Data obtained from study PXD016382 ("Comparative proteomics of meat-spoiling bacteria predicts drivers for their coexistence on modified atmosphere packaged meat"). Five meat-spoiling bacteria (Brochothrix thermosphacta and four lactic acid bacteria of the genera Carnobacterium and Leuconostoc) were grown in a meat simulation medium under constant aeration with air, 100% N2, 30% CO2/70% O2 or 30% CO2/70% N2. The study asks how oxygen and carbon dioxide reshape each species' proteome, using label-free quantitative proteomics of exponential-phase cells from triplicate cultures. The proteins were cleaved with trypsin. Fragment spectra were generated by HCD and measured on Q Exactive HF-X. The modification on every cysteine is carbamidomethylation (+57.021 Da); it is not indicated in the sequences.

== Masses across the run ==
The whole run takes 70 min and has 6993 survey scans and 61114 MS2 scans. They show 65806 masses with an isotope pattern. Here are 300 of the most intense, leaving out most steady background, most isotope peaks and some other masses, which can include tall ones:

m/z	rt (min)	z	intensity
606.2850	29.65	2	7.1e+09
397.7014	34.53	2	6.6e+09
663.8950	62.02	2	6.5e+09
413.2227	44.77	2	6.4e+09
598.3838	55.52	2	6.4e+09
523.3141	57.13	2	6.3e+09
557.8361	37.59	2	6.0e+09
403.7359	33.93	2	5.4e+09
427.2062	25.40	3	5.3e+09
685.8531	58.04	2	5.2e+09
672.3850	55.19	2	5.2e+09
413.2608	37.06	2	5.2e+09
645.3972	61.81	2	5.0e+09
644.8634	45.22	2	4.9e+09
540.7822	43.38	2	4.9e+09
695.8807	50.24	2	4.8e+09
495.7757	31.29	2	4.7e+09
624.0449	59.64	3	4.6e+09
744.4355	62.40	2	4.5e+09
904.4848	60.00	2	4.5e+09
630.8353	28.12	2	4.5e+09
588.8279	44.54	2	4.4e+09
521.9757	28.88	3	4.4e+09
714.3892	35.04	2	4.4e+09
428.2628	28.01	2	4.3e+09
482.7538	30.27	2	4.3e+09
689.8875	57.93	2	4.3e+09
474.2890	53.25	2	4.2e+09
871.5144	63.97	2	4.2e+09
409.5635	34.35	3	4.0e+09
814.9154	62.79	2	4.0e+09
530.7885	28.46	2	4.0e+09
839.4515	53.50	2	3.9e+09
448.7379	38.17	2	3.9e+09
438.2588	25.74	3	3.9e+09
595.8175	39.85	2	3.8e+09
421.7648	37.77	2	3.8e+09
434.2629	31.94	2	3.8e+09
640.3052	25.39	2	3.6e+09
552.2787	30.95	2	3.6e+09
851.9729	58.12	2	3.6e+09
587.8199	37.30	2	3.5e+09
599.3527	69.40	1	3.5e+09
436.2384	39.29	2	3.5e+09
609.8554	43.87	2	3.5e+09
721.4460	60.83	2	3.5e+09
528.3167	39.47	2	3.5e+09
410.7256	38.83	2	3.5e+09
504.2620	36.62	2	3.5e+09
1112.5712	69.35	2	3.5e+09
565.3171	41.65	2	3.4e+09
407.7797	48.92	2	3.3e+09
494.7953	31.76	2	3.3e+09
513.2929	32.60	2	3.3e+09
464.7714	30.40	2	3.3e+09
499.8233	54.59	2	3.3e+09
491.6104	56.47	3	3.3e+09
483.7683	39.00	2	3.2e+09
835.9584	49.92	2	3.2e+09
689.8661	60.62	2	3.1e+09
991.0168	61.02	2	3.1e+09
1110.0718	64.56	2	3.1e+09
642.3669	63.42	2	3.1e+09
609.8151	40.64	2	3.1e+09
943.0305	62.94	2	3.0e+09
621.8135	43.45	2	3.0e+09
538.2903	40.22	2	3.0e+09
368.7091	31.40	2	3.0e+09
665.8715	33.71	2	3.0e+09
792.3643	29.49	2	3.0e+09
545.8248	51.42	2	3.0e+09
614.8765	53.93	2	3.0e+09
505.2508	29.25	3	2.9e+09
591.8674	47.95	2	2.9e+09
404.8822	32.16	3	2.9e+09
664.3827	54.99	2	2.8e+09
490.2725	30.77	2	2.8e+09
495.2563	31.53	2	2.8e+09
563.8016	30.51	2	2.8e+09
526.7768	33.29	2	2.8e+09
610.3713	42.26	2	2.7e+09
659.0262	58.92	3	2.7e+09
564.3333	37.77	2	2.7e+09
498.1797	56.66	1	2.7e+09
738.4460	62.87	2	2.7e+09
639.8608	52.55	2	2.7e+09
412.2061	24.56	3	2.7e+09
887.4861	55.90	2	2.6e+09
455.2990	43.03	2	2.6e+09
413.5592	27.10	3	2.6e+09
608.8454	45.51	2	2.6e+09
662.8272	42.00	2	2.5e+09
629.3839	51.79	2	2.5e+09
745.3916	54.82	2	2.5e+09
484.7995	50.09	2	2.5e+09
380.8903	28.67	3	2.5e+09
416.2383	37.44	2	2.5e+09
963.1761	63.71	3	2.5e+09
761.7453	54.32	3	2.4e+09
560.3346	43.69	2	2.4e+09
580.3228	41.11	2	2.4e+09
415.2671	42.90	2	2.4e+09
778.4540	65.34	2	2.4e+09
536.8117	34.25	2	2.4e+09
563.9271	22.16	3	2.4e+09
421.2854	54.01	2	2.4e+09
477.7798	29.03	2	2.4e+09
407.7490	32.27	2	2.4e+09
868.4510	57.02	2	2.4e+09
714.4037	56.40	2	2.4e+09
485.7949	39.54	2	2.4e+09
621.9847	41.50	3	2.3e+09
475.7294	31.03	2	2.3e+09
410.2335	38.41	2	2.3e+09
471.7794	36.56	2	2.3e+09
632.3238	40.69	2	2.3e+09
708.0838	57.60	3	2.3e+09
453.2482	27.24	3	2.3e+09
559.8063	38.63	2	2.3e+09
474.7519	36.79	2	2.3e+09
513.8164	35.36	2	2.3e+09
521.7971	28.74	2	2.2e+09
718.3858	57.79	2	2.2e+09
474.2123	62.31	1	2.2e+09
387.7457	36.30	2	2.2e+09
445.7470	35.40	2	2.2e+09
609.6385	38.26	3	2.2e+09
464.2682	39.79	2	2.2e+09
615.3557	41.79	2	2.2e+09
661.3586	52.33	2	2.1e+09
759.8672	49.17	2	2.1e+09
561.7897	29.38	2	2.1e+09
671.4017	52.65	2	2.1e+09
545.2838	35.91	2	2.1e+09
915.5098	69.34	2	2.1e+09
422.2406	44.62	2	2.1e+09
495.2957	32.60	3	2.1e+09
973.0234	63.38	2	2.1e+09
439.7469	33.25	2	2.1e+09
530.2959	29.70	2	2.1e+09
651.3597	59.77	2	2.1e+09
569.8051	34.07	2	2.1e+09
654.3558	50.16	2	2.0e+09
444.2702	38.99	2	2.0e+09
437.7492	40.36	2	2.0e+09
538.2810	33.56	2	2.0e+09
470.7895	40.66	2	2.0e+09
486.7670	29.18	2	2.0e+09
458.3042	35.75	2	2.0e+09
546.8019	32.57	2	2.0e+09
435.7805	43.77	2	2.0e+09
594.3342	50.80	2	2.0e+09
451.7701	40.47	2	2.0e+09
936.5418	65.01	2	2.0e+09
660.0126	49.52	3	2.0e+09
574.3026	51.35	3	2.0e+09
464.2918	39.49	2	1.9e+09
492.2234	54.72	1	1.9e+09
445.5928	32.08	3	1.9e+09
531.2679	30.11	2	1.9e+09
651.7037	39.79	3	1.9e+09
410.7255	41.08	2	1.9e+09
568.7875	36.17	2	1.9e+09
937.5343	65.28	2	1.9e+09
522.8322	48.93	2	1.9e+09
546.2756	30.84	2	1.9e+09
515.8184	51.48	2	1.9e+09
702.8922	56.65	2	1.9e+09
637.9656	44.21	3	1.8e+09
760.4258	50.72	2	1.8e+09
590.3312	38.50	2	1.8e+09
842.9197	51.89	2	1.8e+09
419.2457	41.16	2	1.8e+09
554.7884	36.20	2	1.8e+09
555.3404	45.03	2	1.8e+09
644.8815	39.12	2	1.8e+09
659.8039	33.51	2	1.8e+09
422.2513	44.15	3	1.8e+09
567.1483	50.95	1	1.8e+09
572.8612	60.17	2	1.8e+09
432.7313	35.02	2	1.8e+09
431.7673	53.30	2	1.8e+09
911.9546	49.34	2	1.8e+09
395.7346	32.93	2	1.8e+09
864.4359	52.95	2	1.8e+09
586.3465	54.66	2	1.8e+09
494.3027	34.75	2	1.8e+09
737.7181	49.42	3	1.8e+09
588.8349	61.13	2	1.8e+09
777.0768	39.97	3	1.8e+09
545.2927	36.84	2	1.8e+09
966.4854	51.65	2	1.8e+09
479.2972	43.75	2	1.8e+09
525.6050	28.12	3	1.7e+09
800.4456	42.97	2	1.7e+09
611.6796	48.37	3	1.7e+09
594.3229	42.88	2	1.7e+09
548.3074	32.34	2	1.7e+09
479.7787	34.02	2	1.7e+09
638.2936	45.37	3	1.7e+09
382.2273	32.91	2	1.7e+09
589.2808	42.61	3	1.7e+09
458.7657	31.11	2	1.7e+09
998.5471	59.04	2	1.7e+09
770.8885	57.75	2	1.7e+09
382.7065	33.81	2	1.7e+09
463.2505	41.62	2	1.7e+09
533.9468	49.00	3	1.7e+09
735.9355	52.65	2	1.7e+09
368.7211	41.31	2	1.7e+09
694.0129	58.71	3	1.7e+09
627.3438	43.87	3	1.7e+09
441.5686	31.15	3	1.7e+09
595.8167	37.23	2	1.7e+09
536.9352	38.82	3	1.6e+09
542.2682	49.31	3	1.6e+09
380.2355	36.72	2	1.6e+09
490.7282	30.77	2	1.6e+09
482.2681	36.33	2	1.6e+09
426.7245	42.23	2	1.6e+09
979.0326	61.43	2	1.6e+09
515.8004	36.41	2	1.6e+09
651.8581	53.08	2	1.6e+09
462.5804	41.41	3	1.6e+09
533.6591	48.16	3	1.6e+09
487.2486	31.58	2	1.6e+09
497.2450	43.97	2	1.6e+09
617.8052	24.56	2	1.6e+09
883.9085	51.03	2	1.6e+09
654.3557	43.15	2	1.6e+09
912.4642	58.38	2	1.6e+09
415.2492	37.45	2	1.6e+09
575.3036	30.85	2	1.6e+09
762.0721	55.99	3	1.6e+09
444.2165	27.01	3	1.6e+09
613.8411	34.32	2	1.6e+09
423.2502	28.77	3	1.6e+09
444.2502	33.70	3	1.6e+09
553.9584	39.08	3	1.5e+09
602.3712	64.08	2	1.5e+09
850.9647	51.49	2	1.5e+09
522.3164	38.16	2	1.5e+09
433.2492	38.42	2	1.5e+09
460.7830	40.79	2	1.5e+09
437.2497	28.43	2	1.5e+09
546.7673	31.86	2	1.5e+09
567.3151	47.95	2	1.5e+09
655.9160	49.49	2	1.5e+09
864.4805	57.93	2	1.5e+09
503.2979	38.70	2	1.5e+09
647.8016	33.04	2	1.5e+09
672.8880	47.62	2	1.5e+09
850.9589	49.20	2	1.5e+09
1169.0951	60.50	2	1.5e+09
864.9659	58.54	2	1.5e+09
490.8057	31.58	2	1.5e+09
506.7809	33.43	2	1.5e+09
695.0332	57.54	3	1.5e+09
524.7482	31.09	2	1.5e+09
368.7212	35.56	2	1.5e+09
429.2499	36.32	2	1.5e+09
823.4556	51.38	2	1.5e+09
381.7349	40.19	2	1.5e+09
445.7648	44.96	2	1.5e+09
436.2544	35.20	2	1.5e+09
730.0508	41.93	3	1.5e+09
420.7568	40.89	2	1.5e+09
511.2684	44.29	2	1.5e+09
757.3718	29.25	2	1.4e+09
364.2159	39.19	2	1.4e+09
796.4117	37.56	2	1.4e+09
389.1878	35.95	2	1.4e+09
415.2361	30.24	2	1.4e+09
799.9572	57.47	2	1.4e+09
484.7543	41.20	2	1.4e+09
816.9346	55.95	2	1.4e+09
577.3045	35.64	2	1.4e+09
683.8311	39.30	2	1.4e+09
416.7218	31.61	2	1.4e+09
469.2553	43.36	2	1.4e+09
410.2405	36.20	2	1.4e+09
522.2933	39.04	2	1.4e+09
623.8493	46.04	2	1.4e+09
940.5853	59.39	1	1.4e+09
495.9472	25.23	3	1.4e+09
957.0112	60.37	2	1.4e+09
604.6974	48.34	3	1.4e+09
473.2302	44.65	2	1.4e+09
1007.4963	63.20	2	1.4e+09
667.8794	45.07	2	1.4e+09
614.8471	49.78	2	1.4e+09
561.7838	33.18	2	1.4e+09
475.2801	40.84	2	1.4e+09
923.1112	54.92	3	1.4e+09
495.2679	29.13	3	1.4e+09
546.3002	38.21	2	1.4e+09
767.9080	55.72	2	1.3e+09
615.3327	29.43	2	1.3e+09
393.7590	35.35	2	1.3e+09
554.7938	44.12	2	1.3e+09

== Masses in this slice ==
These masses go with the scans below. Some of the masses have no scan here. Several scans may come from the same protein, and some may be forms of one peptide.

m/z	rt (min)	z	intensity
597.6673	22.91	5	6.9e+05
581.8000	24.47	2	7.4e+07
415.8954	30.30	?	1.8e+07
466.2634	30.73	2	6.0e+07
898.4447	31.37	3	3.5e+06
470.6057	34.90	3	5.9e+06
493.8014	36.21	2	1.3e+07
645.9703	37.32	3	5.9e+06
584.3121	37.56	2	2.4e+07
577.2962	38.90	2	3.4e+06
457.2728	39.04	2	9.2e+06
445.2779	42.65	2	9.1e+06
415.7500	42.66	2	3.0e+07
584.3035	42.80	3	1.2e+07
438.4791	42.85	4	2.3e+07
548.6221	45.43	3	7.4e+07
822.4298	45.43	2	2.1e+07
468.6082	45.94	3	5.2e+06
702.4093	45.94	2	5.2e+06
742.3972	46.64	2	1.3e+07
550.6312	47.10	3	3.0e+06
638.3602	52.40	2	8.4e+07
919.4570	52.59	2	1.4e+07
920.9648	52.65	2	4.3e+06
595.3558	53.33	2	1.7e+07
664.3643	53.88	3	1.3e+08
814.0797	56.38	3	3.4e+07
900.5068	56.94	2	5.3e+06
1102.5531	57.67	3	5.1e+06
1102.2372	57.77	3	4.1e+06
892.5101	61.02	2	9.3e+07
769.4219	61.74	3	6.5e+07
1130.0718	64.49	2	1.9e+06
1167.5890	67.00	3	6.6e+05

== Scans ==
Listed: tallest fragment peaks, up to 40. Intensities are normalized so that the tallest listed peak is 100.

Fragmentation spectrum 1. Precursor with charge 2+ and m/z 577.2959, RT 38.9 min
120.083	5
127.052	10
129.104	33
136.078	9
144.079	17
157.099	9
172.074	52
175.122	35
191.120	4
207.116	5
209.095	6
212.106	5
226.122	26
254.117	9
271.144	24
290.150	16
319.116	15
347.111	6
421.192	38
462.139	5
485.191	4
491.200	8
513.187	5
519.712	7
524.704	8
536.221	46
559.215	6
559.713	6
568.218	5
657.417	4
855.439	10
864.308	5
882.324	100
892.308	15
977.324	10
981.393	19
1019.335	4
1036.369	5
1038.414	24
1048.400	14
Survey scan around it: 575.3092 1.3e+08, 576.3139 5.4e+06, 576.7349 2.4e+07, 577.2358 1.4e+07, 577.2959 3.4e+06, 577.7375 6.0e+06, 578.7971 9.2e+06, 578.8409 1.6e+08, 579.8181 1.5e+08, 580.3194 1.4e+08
Peak identities: 175.122 -> y1, 136.078 -> imm. Y, 207.116 -> a2
Top candidate: YADM(ox)LQIGAR - tentative

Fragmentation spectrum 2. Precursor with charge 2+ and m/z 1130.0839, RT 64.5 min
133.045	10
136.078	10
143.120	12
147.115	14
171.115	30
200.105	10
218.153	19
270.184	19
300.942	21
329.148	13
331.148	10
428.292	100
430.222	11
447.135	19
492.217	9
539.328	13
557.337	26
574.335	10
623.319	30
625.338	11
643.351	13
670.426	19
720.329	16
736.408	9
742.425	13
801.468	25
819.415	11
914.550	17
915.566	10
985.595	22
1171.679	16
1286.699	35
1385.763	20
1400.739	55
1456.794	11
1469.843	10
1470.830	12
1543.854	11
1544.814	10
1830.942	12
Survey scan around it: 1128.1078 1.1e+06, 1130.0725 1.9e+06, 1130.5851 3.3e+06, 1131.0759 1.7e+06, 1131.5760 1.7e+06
Peak identities: 428.292 -> y4, 1286.699 -> y11, 171.115 -> b2, 557.337 -> y5, 801.468 -> y7, 985.595 -> y9, 1385.763 -> y12, 670.426 -> y6, 218.153 -> y2, 270.184 -> b3, 914.550 -> y8, 1171.679 -> y10, 147.115 -> y1, 539.328 -> y5-H2O, 143.120 -> a2, 430.222 -> b4, 1456.794 -> y13, 331.148 -> int(AVC), 133.045 -> imm. C(cam)
Top candidate: VAVCGGGDSAVDWALMLEPIAK - fairly confident

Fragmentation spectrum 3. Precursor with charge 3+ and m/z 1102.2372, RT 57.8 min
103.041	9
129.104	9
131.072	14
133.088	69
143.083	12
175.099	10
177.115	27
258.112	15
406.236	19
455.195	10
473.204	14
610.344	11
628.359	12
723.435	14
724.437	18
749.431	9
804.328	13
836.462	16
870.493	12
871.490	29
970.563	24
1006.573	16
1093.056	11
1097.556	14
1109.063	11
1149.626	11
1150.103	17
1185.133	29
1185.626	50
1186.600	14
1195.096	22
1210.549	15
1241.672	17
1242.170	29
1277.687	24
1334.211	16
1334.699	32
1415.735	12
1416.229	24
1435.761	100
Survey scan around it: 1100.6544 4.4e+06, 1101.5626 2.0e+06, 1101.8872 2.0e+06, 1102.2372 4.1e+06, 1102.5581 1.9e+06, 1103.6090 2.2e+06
Peak identities: 1185.626 -> y22 2+ iso1, 1185.133 -> y22 2+, 1242.170 -> y23 2+ iso1, 1416.229 -> y26 2+ iso1, 406.236 -> y4, 1241.672 -> y23 2+, 1334.211 -> y25 2+, 258.112 -> b3, 473.204 -> b5, 1097.556 -> y10, 804.328 -> b8-NH3, 1415.735 -> y26 2+, 143.083 -> b2, 1149.626 -> y21 2+, 1093.056 -> y20 2+, 455.195 -> b5-H2O, 129.104 -> y1-H2O
Top candidate: AADNTYNAIALDITEDKATTLNYSDLVTASK at M+2 - fairly confident

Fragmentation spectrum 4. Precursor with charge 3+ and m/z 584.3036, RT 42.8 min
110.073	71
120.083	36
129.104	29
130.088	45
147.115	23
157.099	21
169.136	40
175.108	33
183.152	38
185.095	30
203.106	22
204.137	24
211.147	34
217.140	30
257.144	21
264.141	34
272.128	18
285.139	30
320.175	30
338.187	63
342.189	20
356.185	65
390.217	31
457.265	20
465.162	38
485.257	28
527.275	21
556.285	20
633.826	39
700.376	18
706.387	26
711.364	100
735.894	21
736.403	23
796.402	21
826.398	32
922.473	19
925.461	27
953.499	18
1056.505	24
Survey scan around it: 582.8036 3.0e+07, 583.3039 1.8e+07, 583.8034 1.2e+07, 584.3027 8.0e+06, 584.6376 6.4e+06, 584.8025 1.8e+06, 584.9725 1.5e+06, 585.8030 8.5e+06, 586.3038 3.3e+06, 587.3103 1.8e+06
Peak identities: 711.364 -> y7, 110.073 -> imm. H, 356.185 -> y7 2+, 338.187 -> b3, 633.826 -> y12 2+, 183.152 -> int(PI-CO), 120.083 -> imm. F, 264.141 -> y5 2+, 211.147 -> int(PI), 826.398 -> y8, 390.217 -> y4, 285.139 -> int(HF), 185.095 -> int(PS), 320.175 -> b3-H2O, 485.257 -> b4, 925.461 -> y9, 1056.505 -> y10, 257.144 -> int(HF-CO), 527.275 -> y5, 157.099 -> int(PS-CO), 457.265 -> a4, 556.285 -> int(PIMVD), 342.189 -> int(PIM)
Top candidate: LSHFPIMVDPSHGTGR - fairly confident

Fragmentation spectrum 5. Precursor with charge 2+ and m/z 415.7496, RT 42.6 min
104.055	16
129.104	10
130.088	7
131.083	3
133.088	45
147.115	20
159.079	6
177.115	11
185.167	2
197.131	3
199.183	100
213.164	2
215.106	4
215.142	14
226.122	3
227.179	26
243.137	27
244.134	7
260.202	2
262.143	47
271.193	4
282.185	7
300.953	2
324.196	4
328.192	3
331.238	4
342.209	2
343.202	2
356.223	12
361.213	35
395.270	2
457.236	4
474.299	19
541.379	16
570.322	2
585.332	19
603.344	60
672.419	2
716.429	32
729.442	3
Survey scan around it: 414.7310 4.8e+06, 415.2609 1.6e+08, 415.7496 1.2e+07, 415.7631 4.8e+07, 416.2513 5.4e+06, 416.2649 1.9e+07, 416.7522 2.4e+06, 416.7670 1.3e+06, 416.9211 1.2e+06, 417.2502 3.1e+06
Peak identities: 147.115 -> y1, 541.379 -> y5, 104.055 -> imm. M, 129.104 -> y1-H2O, 130.088 -> y1-NH3, 159.079 -> b2, 331.238 -> y3, 271.193 -> y5 2+, 729.442 -> y7, 131.083 -> a2, 672.419 -> y6, 260.202 -> y2
Top candidate: TGMPIALK - fairly confident

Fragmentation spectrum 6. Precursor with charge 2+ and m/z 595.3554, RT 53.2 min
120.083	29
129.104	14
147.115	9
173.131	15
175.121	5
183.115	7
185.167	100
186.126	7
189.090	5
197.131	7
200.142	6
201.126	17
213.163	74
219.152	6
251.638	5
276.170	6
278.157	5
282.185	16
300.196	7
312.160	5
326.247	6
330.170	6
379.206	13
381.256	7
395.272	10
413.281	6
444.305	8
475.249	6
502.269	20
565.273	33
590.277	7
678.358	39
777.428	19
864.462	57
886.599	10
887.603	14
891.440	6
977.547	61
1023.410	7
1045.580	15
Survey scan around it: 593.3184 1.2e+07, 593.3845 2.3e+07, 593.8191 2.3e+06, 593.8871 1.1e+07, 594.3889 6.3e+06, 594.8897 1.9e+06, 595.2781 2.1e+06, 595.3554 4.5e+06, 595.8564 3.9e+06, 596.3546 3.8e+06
Peak identities: 185.167 -> a2, 213.163 -> b2, 977.547 -> y9, 864.462 -> y8, 678.358 -> y6, 565.273 -> y5, 777.428 -> y7, 201.126 -> int(IS), 282.185 -> int(VIS-H2O), 173.131 -> int(IS-CO), 129.104 -> y1-H2O, 379.206 -> y3, 395.272 -> b4-H2O, 147.115 -> y1, 300.196 -> int(VIS), 183.115 -> int(IS-H2O), 326.247 -> b3, 413.281 -> b4, 278.157 -> y2
Top candidate: LVISVIGETMK - confident

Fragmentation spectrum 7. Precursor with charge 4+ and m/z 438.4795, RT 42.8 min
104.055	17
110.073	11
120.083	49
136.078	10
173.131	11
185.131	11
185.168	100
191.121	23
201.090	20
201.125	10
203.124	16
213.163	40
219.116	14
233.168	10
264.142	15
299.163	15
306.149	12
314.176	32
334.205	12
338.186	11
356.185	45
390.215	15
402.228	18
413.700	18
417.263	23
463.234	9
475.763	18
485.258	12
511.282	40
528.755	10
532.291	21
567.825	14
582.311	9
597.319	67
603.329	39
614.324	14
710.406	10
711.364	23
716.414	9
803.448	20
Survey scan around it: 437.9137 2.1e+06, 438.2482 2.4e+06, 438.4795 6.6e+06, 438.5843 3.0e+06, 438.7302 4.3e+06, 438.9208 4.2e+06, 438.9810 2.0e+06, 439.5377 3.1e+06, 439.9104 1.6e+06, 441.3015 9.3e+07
Same neutral mass as scan 4, at another charge and at about the same time. The peaks in common include scan 4's b3, b4, y4, y5 2+, y7 and y7 2+.
Peak identities: 120.083 -> imm. F, 356.185 -> y7 2+, 711.364 -> y7, 413.700 -> y8 2+, 104.055 -> imm. M, 264.142 -> y5 2+, 390.215 -> y4, 485.258 -> b4, 110.073 -> imm. H, 173.131 -> a2, 338.186 -> b3, 528.755 -> y10 2+, 201.125 -> b2, 463.234 -> y9 2+, 582.311 -> b5
Top candidate: LSHFPIMVDPSHGTGR - confident

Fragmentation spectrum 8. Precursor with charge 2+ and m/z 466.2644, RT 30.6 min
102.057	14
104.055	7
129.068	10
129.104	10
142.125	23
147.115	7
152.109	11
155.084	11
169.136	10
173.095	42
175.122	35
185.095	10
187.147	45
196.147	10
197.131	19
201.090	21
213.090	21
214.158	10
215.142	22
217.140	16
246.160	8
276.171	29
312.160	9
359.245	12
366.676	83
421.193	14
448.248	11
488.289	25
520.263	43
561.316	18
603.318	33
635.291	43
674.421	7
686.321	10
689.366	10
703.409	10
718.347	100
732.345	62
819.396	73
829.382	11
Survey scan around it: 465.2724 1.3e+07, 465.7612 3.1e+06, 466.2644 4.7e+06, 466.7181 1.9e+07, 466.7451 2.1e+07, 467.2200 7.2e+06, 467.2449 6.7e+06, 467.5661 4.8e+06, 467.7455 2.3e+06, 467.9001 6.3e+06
Peak identities: 561.316 -> y5, 102.057 -> a1, 448.248 -> y4, 147.115 -> y1, 674.421 -> y6
Top candidate: EQIIETAK - leaning

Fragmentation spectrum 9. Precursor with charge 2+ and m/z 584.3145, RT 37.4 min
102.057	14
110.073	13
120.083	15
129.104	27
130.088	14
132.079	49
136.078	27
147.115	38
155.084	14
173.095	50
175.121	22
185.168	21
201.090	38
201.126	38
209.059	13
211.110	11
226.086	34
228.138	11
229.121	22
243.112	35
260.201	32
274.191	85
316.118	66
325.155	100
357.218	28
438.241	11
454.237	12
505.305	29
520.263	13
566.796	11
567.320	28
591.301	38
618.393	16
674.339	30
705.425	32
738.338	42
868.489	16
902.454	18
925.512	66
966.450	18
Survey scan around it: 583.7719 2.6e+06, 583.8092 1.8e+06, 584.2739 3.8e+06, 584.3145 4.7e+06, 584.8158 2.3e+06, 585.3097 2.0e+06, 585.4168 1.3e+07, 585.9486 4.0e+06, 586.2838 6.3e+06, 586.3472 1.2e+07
Peak identities: 925.512 -> y9, 147.115 -> y1, 243.112 -> b2, 226.086 -> b2-NH3, 260.201 -> y2, 705.425 -> y7, 505.305 -> y5, 136.078 -> imm. Y, 129.104 -> y1-H2O, 868.489 -> y8, 618.393 -> y6, 130.088 -> y1-NH3
Top candidate: NQGYSLGSTIK - confident

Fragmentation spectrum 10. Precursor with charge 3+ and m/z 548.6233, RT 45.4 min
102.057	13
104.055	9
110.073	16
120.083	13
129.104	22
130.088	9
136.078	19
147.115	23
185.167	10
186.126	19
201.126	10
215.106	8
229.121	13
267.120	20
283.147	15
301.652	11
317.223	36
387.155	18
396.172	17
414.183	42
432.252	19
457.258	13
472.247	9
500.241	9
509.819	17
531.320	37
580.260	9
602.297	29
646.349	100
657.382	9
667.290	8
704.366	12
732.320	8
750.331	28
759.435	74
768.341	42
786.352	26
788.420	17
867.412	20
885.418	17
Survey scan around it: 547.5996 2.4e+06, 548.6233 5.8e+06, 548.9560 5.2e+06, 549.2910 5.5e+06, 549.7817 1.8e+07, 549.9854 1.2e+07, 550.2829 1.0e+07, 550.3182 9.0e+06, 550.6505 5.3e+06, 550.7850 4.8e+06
Peak identities: 646.349 -> y6, 759.435 -> y7, 414.183 -> b3, 768.341 -> b7-H2O, 531.320 -> y5, 317.223 -> y3, 786.352 -> b7, 147.115 -> y1, 129.104 -> y1-H2O, 867.412 -> b8-H2O, 432.252 -> y4, 387.155 -> int(DVDG), 885.418 -> b8, 396.172 -> b3-H2O, 110.073 -> imm. H, 102.057 -> a1, 229.121 -> int(ID), 120.083 -> imm. F, 201.126 -> int(TV), 472.247 -> int(PSSTV), 130.088 -> y1-NH3, 580.260 -> b5-H2O, 667.290 -> b6-H2O, 215.106 -> int(DV)
Top candidate: EFHPSSTVIDVDGIK - confident

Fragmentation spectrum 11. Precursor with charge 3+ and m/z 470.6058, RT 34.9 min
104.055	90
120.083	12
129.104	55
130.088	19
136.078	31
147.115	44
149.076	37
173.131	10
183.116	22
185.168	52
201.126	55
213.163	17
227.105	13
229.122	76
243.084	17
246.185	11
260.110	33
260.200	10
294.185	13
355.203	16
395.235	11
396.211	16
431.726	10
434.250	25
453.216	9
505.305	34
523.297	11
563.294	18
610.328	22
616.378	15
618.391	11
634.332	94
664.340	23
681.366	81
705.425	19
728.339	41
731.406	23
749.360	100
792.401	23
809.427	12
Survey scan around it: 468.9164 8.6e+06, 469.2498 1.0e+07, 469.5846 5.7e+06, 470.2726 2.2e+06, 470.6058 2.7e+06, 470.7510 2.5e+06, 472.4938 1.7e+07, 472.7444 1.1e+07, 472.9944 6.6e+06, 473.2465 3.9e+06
Peak identities: 129.104 -> y1-H2O, 147.115 -> y1, 505.305 -> y5, 136.078 -> imm. Y, 705.425 -> y7, 130.088 -> y1-NH3, 396.211 -> b7 2+, 618.391 -> y6, 260.200 -> y2
Top candidate: LKNQGYSLGSTIK at M+1 - fairly confident

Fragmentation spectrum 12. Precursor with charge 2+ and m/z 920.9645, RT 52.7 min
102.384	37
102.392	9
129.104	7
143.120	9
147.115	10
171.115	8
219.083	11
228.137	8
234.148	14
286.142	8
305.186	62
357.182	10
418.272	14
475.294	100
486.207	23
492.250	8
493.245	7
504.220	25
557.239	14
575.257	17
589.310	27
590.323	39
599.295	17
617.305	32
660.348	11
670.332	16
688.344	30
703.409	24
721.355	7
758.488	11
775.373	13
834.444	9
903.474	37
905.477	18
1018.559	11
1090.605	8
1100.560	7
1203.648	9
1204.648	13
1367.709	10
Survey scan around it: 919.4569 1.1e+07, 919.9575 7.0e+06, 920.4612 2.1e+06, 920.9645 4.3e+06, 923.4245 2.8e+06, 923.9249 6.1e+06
Peak identities: 147.115 -> y1
Top candidate: AADNTYNAIALDITEDK at M+3 - tentative

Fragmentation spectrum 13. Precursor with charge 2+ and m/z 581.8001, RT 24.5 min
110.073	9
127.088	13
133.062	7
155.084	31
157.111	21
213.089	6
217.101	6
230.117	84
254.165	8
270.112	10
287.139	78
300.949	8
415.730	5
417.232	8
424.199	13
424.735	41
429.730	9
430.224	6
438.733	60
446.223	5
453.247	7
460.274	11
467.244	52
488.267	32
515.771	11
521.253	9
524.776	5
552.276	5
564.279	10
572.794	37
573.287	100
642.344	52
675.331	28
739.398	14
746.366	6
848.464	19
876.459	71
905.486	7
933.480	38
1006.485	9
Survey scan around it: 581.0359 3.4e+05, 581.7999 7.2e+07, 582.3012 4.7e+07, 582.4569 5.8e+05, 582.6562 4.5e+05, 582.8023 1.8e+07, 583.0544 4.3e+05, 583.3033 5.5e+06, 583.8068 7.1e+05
Peak identities: -
Top candidate: unassigned

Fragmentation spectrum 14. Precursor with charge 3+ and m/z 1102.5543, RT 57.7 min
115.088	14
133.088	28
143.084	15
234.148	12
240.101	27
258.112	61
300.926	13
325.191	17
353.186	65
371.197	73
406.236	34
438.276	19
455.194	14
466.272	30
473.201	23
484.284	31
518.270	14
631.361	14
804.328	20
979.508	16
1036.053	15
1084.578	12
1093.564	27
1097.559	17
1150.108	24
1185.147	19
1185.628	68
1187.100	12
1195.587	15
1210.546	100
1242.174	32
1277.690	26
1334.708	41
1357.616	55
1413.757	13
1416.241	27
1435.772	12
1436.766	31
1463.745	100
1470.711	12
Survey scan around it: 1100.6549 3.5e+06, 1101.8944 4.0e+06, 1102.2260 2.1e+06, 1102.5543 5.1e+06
Peak identities: 1185.628 -> y22 2+, 258.112 -> b3, 1334.708 -> y25 2+, 406.236 -> y4, 1416.241 -> y26 2+, 1093.564 -> y20 2+, 240.101 -> b3-H2O, 1277.690 -> y24 2+, 1150.108 -> y21 2+, 473.201 -> b5, 804.328 -> b8-NH3, 979.508 -> y18 2+, 143.084 -> b2, 115.088 -> a2, 455.194 -> b5-H2O, 234.148 -> y2
Top candidate: AADNTYNAIALDITEDKATTLN(deam)YSDLVTASK at M+2 - tentative

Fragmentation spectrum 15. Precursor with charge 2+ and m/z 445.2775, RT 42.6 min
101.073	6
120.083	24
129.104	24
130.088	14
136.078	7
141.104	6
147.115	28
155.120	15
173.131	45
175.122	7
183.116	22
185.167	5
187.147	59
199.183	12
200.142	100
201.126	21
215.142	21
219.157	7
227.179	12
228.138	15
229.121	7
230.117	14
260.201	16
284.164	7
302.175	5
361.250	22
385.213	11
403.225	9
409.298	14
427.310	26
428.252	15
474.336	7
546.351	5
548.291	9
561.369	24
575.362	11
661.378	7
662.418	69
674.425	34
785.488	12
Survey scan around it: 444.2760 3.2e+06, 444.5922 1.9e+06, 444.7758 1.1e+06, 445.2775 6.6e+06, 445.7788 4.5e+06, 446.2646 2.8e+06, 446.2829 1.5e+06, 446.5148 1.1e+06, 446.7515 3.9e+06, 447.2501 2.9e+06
Peak identities: 200.142 -> a2, 662.418 -> y6, 147.115 -> y1, 129.104 -> y1-H2O, 561.369 -> y5, 361.250 -> y3, 260.201 -> y2, 228.138 -> b2, 130.088 -> y1-NH3, 403.225 -> int(TSIT), 284.164 -> int(LTS-H2O), 474.336 -> y4, 302.175 -> int(LTS)
Top candidate: NLTSITLK - confident

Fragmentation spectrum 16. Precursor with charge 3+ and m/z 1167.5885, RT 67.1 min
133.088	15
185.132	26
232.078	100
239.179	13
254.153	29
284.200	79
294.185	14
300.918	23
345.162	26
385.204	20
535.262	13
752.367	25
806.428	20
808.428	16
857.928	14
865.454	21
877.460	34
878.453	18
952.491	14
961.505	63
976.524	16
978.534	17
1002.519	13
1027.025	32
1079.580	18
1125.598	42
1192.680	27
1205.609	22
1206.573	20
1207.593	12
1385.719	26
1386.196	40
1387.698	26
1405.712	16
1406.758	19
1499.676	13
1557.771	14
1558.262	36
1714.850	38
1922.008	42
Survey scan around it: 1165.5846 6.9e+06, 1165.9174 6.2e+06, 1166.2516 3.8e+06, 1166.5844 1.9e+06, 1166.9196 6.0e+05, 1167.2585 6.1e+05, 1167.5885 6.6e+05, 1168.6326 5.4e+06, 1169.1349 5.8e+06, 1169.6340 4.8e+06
Peak identities: -
Top candidate: no confident match

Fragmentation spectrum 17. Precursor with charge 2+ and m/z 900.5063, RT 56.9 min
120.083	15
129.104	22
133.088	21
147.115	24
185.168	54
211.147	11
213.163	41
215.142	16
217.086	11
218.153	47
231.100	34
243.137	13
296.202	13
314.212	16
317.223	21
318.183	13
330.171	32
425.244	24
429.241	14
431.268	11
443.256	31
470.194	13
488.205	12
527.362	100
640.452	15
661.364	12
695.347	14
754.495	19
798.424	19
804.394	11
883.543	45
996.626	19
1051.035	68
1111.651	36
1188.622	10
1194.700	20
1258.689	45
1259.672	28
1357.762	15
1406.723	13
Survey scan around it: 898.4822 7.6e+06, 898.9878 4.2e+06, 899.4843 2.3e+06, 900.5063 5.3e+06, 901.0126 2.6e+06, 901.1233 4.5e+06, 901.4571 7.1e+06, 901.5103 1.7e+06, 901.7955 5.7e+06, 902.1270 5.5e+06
Peak identities: 527.362 -> y5, 185.168 -> a2, 218.153 -> y2, 1258.689 -> y11, 883.543 -> y8, 213.163 -> b2, 1111.651 -> y10, 231.100 -> int(TE), 330.171 -> int(TEV), 443.256 -> b4, 147.115 -> y1, 425.244 -> b4-H2O, 129.104 -> y1-H2O, 317.223 -> y3, 754.495 -> y7, 996.626 -> y9, 314.212 -> b3, 215.142 -> int(IT), 1357.762 -> y12, 640.452 -> y6, 243.137 -> int(IE), 296.202 -> b3-H2O, 211.147 -> int(LP), 804.394 -> b7
Top candidate: VITEVM(ox)DIENLPLVAK - confident

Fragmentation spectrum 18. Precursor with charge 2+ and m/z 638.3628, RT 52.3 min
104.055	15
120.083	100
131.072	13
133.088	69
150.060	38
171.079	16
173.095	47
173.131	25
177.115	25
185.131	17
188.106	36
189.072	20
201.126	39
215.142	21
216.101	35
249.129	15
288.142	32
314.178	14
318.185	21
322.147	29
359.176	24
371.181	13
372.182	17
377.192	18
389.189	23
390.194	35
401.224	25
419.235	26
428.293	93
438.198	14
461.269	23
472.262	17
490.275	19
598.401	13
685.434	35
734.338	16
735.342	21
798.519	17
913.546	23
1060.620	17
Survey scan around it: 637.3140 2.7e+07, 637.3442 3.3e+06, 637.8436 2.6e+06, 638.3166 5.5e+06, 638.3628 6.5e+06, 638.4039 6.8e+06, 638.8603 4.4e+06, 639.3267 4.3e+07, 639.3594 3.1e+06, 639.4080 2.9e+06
Peak identities: 120.083 -> imm. F, 428.293 -> y4, 188.106 -> a2, 216.101 -> b2, 685.434 -> y7, 913.546 -> y9, 1060.620 -> y10, 798.519 -> y8, 598.401 -> y6
Top candidate: NTFDLSAVPAIK - confident

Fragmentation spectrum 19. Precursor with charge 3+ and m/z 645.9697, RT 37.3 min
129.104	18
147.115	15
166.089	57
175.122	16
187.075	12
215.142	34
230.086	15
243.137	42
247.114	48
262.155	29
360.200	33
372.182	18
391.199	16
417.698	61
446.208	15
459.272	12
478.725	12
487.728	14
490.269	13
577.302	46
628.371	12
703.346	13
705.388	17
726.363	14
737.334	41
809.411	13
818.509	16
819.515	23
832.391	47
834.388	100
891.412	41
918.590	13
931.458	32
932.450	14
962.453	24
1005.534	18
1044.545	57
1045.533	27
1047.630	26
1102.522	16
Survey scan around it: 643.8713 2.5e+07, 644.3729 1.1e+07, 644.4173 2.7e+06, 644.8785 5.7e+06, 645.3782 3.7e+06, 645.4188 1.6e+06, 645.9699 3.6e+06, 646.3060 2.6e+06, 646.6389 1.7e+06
Peak identities: 834.388 -> y7, 417.698 -> y7 2+, 577.302 -> y5, 891.412 -> y8, 737.334 -> y6, 262.155 -> y2, 962.453 -> y9, 391.199 -> y3, 1102.522 -> b11, 175.122 -> y1, 446.208 -> y8 2+, 726.363 -> b7, 487.728 -> b9 2+, 809.411 -> b8-H2O, 490.269 -> y4, 478.725 -> b9-H2O 2+
Top candidate: IGDGHFVTM(ox)AGPCSVESR - confident

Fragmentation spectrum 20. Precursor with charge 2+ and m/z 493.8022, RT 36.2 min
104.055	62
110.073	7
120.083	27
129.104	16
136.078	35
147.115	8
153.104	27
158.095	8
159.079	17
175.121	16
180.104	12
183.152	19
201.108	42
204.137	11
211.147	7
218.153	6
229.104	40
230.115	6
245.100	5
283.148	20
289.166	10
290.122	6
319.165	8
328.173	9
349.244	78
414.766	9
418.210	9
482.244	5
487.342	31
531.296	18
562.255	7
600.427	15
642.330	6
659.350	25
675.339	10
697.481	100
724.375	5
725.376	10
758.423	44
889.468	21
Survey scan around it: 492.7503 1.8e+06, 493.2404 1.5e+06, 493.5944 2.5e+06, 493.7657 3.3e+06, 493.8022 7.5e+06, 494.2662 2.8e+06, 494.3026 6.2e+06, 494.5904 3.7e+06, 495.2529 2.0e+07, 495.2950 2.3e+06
Compared with scan 5, the neutral mass is about 156.11 Da heavier. The peaks in common include that scan's b2. Moved by the same mass, divided by the ion's charge: scan 5's y3 to 487.342 (y4 here), y5 to 697.481 (y6 here), y5 2+ to 349.244 (y6 2+ here).
Peak identities: 697.481 -> y6, 349.244 -> y6 2+, 104.055 -> imm. M, 201.108 -> int(MP-CO), 229.104 -> int(MP), 487.342 -> y4, 183.152 -> int(PI-CO), 159.079 -> b2, 175.121 -> y1, 600.427 -> y5, 414.766 -> y7 2+, 158.095 -> y1-NH3, 211.147 -> int(PI), 290.122 -> b3
Top candidate: TGMPIALKR - confident

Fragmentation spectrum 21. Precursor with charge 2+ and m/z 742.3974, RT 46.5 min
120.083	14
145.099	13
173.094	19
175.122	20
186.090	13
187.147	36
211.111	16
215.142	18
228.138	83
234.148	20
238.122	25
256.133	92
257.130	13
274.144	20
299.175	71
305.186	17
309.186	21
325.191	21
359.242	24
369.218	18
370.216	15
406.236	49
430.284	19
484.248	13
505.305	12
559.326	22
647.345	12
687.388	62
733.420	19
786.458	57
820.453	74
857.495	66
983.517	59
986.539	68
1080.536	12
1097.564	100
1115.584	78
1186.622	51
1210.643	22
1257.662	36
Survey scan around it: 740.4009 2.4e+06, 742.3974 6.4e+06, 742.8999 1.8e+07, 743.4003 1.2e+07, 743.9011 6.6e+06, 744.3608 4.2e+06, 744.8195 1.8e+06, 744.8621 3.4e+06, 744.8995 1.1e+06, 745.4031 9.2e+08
Peak identities: 1097.564 -> y10, 256.133 -> b3-H2O, 820.453 -> y8, 983.517 -> y9, 406.236 -> y4, 187.147 -> int(TL-CO), 1210.643 -> y11, 274.144 -> b3, 234.148 -> y2, 173.094 -> b2, 733.420 -> y7, 369.218 -> b4-H2O, 215.142 -> int(TL), 305.186 -> y3, 145.099 -> a2, 484.248 -> b5-NH3, 505.305 -> y5, 1080.536 -> y10-NH3, 647.345 -> y12-H2O 2+
Top candidate: ATTLNYSDLVTASK - confident
Probable co-eluting peptide: LNAAEEAVQEAAIR (2+), giving 175.122 -> y1, 228.138 -> b2, 299.175 -> b3, 370.216 -> b4, 430.284 -> y4, 559.326 -> y5, 687.388 -> y6, 786.458 -> y7, 857.495 -> y8, 986.539 -> y9, 1115.584 -> y10, 1186.622 -> y11, 1257.662 -> y12

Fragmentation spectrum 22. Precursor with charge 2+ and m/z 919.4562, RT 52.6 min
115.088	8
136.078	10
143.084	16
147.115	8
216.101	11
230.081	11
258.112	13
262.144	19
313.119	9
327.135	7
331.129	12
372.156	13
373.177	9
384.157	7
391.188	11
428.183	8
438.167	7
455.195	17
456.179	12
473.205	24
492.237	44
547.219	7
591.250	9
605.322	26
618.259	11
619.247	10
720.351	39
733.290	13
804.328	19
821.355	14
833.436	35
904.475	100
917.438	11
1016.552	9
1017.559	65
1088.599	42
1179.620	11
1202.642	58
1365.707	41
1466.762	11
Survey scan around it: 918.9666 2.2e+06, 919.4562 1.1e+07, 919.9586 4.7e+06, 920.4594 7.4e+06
Peak identities: 904.475 -> y8, 1017.559 -> y9, 1202.642 -> y11, 492.237 -> y4, 1088.599 -> y10, 1365.707 -> y12, 720.351 -> y6, 833.436 -> y7, 605.322 -> y5, 473.205 -> b5, 262.144 -> y2, 804.328 -> b8-NH3, 455.195 -> b5-H2O, 143.084 -> b2, 821.355 -> b8, 733.290 -> b7-NH3, 372.156 -> b4, 258.112 -> b3, 456.179 -> b5-NH3, 331.129 -> int(DNT), 391.188 -> y3, 1466.762 -> y13, 230.081 -> int(DN), 618.259 -> b6-H2O, 216.101 -> int(NT), 619.247 -> b6-NH3, 136.078 -> imm. Y, 313.119 -> int(DNT-H2O), 373.177 -> y3-H2O, 115.088 -> a2, 147.115 -> y1
Top candidate: AADNTYNAIALDITEDK - confident

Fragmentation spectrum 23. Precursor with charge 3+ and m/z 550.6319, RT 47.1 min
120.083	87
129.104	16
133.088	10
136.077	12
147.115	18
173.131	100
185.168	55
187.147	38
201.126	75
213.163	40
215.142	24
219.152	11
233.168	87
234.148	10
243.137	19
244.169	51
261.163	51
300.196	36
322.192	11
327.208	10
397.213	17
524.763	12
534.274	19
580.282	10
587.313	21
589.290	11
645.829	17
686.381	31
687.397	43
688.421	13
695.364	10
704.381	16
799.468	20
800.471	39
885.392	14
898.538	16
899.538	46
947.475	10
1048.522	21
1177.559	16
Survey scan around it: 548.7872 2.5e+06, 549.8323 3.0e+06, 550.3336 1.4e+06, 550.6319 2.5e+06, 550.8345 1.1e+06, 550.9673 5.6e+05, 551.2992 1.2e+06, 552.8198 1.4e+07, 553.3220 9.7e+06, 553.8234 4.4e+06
Peak identities: 233.168 -> a2, 120.083 -> imm. F, 261.163 -> b2, 1048.522 -> y9, 534.274 -> y4, 147.115 -> y1, 645.829 -> y11 2+, 397.213 -> y3, 1177.559 -> y10, 129.104 -> y1-H2O, 704.381 -> y6, 524.763 -> y9 2+, 136.077 -> imm. Y, 589.290 -> y10 2+, 947.475 -> y8, 234.148 -> y2, 580.282 -> y10-H2O 2+, 695.364 -> y12 2+
Top candidate: LFVLETDQGIHYSK - confident
Probable co-eluting peptide: SIVLVVEDPK (2+), giving 201.126 -> b2, 244.169 -> y2, 300.196 -> b3, 587.313 -> y5, 686.381 -> y6, 799.468 -> y7, 898.538 -> y8

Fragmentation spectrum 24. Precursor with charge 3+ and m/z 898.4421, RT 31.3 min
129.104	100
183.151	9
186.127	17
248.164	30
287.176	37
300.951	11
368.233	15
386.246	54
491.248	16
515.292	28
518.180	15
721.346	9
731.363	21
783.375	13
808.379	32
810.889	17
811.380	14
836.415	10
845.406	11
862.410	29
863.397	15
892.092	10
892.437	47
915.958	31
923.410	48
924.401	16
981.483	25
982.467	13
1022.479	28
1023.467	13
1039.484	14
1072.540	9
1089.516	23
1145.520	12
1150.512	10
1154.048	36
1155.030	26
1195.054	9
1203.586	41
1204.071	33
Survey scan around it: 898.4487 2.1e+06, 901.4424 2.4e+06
Peak identities: -
Top candidate: none found

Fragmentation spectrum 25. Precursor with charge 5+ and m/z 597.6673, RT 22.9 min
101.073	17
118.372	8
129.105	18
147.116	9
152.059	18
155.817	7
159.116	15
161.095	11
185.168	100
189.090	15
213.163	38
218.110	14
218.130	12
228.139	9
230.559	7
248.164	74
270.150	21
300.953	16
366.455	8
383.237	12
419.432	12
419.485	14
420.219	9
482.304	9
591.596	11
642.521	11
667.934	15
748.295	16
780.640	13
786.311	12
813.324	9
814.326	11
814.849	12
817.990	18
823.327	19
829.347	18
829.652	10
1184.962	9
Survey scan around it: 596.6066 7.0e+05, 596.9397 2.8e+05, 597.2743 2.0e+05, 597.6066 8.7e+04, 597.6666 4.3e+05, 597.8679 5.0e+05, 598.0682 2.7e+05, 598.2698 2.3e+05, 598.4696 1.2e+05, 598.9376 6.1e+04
Peak identities: -
Top candidate: no reliable match

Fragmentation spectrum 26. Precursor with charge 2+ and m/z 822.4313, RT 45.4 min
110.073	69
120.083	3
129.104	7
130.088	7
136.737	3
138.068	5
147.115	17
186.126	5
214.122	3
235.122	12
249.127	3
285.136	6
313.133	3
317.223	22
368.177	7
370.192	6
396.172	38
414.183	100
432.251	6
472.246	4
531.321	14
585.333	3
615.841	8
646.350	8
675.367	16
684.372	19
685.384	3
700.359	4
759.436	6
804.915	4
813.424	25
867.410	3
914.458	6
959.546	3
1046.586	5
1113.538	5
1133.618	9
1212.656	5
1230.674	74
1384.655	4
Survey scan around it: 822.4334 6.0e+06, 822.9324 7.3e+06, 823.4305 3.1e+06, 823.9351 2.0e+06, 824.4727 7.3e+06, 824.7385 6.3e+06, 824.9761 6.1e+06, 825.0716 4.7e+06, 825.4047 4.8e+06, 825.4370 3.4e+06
The same neutral mass as scan 10, in a different charge state and at about the same time. Recurring here: that scan's b3, y1, y3, y4, y5, y6 and y7.
Peak identities: 414.183 -> b3, 1230.674 -> y12, 110.073 -> imm. H, 396.172 -> b3-H2O, 813.424 -> precursor-H2O 2+, 317.223 -> y3, 684.372 -> y13 2+, 147.115 -> y1, 675.367 -> y13-H2O 2+, 531.321 -> y5, 235.122 -> int(HP), 1133.618 -> y11, 646.350 -> y6, 615.841 -> y12 2+, 129.104 -> y1-H2O, 130.088 -> y1-NH3, 432.251 -> y4, 759.436 -> y7, 285.136 -> int(FH), 1046.586 -> y10, 1212.656 -> y12-H2O, 1113.538 -> b10, 472.246 -> int(PSSTV), 1384.655 -> b13, 120.083 -> imm. F, 585.333 -> int(PSSTVI), 959.546 -> y9, 249.127 -> a2, 867.410 -> b8-H2O
Top candidate: EFHPSSTVIDVDGIK - confident

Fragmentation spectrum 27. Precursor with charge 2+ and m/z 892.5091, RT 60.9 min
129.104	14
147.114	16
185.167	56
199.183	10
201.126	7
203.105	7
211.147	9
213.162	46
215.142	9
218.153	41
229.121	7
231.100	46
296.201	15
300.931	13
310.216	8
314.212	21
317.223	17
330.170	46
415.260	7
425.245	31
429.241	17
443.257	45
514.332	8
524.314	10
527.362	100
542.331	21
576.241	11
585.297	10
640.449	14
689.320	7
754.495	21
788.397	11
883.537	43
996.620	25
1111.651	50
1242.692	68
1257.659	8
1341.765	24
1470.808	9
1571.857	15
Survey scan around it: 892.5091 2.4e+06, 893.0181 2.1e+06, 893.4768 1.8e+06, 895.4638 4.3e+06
Relative to scan 17, this peptide measures about 15.99 Da lighter. The peaks in common include that scan's y2, y3, y5, y6, y7, y8, y9 and y10. Shifted by that mass: scan 17's b7 to 788.397, y11 to 1242.692, y12 to 1341.765.
Peak identities: 527.362 -> y5, 1242.692 -> y11, 185.167 -> a2, 1111.651 -> y10, 231.100 -> int(TE), 330.170 -> int(TEV), 213.162 -> b2, 443.257 -> b4, 883.537 -> y8, 218.153 -> y2, 425.245 -> b4-H2O, 996.620 -> y9, 1341.765 -> y12, 754.495 -> y7, 314.212 -> b3, 542.331 -> b5, 317.223 -> y3, 147.114 -> y1, 1571.857 -> y14, 296.201 -> b3-H2O, 129.104 -> y1-H2O, 640.449 -> y6, 788.397 -> b7, 524.314 -> b5-H2O, 211.147 -> int(LP), 215.142 -> int(IT), 1470.808 -> y13, 310.216 -> int(PLV), 514.332 -> a5, 1257.659 -> b11, 203.105 -> int(TE-CO), 229.121 -> int(EV), 415.260 -> a4, 201.126 -> y2-NH3
Top candidate: VITEVMDIENLPLVAK - confident

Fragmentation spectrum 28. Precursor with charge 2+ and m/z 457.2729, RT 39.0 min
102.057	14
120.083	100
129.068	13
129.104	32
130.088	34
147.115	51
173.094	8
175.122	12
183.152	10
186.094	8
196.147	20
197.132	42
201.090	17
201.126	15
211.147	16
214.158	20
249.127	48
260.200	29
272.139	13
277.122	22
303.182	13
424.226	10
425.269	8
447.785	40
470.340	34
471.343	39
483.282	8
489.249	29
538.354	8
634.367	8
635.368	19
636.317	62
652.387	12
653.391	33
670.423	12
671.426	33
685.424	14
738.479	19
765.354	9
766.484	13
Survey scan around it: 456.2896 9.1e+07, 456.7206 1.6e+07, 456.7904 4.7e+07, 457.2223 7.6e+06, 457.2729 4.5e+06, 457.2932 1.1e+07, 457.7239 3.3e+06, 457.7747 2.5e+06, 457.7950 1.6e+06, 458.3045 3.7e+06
Peak identities: 120.083 -> imm. F, 201.126 -> a2, 102.057 -> a1, 685.424 -> y5, 175.122 -> y1, 538.354 -> y4, 425.269 -> y3
Top candidate: EVFLIHR - tentative

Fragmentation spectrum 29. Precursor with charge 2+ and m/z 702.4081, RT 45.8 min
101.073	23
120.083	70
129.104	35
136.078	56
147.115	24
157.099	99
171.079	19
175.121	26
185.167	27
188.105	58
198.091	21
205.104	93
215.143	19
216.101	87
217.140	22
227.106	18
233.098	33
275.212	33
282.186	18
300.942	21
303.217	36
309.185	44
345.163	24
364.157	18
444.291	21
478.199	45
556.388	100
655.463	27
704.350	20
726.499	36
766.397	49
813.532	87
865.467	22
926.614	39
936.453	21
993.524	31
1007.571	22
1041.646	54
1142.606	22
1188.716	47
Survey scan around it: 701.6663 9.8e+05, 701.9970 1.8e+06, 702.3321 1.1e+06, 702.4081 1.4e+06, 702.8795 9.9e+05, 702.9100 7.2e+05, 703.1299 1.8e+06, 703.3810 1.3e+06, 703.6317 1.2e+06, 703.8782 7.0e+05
Against scan 18, this peptide measures about 128.09 Da heavier. Recurring here: that scan's b2. Shifted by that mass: that scan's y4 to 556.388 (y5 here), y6 to 726.499 (y7 here), y7 to 813.532 (y8 here), y8 to 926.614 (y9 here), y9 to 1041.646 (y10 here).
Peak identities: 556.388 -> y5, 216.101 -> b2, 813.532 -> y8, 120.083 -> imm. F, 188.105 -> a2, 1041.646 -> y10, 1188.716 -> y11, 478.199 -> b4, 926.614 -> y9, 726.499 -> y7, 129.104 -> y1-H2O, 275.212 -> y2, 655.463 -> y6, 345.163 -> b3-H2O, 147.115 -> y1, 198.091 -> b2-H2O, 282.186 -> int(PAI), 364.157 -> int(TFD)
Top candidate: NTFDLSAVPAIKK - confident

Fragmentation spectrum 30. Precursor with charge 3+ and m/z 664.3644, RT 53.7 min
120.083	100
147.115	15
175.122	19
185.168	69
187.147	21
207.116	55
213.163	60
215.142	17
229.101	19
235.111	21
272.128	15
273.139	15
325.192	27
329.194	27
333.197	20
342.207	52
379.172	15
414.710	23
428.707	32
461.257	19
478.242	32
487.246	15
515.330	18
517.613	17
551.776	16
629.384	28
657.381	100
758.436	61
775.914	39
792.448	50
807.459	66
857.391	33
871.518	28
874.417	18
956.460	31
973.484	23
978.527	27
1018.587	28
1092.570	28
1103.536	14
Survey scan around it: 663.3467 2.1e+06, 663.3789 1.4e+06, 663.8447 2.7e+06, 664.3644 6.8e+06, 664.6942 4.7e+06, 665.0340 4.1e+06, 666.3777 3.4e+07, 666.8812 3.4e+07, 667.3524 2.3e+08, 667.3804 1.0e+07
Peak identities: 657.381 -> y5, 120.083 -> imm. F, 758.436 -> y6, 857.391 -> b8-NH3, 478.242 -> b9-H2O 2+, 428.707 -> b8-H2O 2+, 956.460 -> b9-NH3, 1018.587 -> y8, 871.518 -> y7, 325.192 -> int(PVQ), 329.194 -> y5 2+, 973.484 -> b9, 187.147 -> int(LT-CO), 333.197 -> y2, 461.257 -> y3, 874.417 -> b8, 215.142 -> int(LT), 551.776 -> b10-H2O 2+, 147.115 -> y1, 379.172 -> b7-H2O 2+, 487.246 -> b9 2+, 1103.536 -> b10-NH3
Top candidate: QTYSHTGVVFLTPVQWK - fairly confident

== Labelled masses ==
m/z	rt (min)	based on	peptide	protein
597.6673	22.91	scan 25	no label	-
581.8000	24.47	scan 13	no label	-
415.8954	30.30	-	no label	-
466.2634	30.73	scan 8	EQIIETAK (uncertain)	aroF, if the peptide is right
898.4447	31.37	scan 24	no label	-
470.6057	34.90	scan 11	LKNQGYSLGSTIK at M+1	Putative hemin transport system permease protein HrtB (A0A7Z8CY72)
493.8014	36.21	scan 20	TGMPIALKR	aroF
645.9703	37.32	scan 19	IGDGHFVTM(ox)AGPCSVESR	aroF
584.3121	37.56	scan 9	NQGYSLGSTIK	Putative hemin transport system permease protein HrtB (A0A7Z8CY72)
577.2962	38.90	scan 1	YADM(ox)LQIGAR (uncertain)	aroF, if the peptide is right
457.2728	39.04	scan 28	EVFLIHR (uncertain)	Ferredoxin--NADP reductase (A0A5F0N132), if the peptide is right
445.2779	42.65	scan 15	NLTSITLK	Ferredoxin--NADP reductase (A0A5F0N132)
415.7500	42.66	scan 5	TGMPIALK	aroF
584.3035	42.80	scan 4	LSHFPIMVDPSHGTGR	aroF
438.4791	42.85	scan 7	LSHFPIMVDPSHGTGR	aroF
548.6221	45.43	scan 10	EFHPSSTVIDVDGIK	aroF
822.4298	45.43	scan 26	EFHPSSTVIDVDGIK	aroF
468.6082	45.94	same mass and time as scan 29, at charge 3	NTFDLSAVPAIKK	aroF
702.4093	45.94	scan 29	NTFDLSAVPAIKK	aroF
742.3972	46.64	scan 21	ATTLNYSDLVTASK	Putative hemin transport system permease protein HrtB (A0A7Z8CY72)
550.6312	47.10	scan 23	LFVLETDQGIHYSK	Ferredoxin--NADP reductase (A0A5F0N132)
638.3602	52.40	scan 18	NTFDLSAVPAIK	aroF
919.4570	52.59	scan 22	AADNTYNAIALDITEDK	Putative hemin transport system permease protein HrtB (A0A7Z8CY72)
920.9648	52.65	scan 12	AADNTYNAIALDITEDK at M+3 (only a guess)	Putative hemin transport system permease protein HrtB (A0A7Z8CY72), if the peptide is right
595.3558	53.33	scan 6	LVISVIGETMK	aroF
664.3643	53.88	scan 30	QTYSHTGVVFLTPVQWK	Putative hemin transport system permease protein HrtB (A0A7Z8CY72)
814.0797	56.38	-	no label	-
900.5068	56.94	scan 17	VITEVM(ox)DIENLPLVAK	aroF
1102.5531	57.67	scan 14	AADNTYNAIALDITEDKATTLN(deam)YSDLVTASK at M+2 (uncertain)	Putative hemin transport system permease protein HrtB (A0A7Z8CY72), if the peptide is right
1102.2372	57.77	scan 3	AADNTYNAIALDITEDKATTLNYSDLVTASK at M+2	Putative hemin transport system permease protein HrtB (A0A7Z8CY72)
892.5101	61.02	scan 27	VITEVMDIENLPLVAK	aroF
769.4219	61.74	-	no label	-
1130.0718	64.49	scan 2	VAVCGGGDSAVDWALMLEPIAK	Ferredoxin--NADP reductase (A0A5F0N132)
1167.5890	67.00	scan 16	no label	-

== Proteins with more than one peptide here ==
- Scans 2, 15 and 23: 3 peptides of Ferredoxin--NADP reductase (CKN69_05300, A0A5F0N132). These scans cover residues 100-113, 157-178 and 221-228 of its 330 residues. Scan 28 may belong here too.
- Scans 3, 9, 11, 21, 22 and 30: 6 peptides of Putative hemin transport system permease protein HrtB (CKN69_07860, A0A7Z8CY72). These scans cover residues 141-153, 170-186 and 194-224 of its 362 residues. Scans 12 and 14 may belong here too.
- Scans 4, 5, 6, 7, 10, 17, 18, 19, 20, 26, 27 and 29: 9 peptides of 3-deoxy-7-phosphoheptulonate synthase (aroF, A0A2R8A3V3). These scans cover residues 37-47, 75-107, 161-176, 200-208 and 248-276 of its 338 residues. Scans 1 and 8 may belong here too.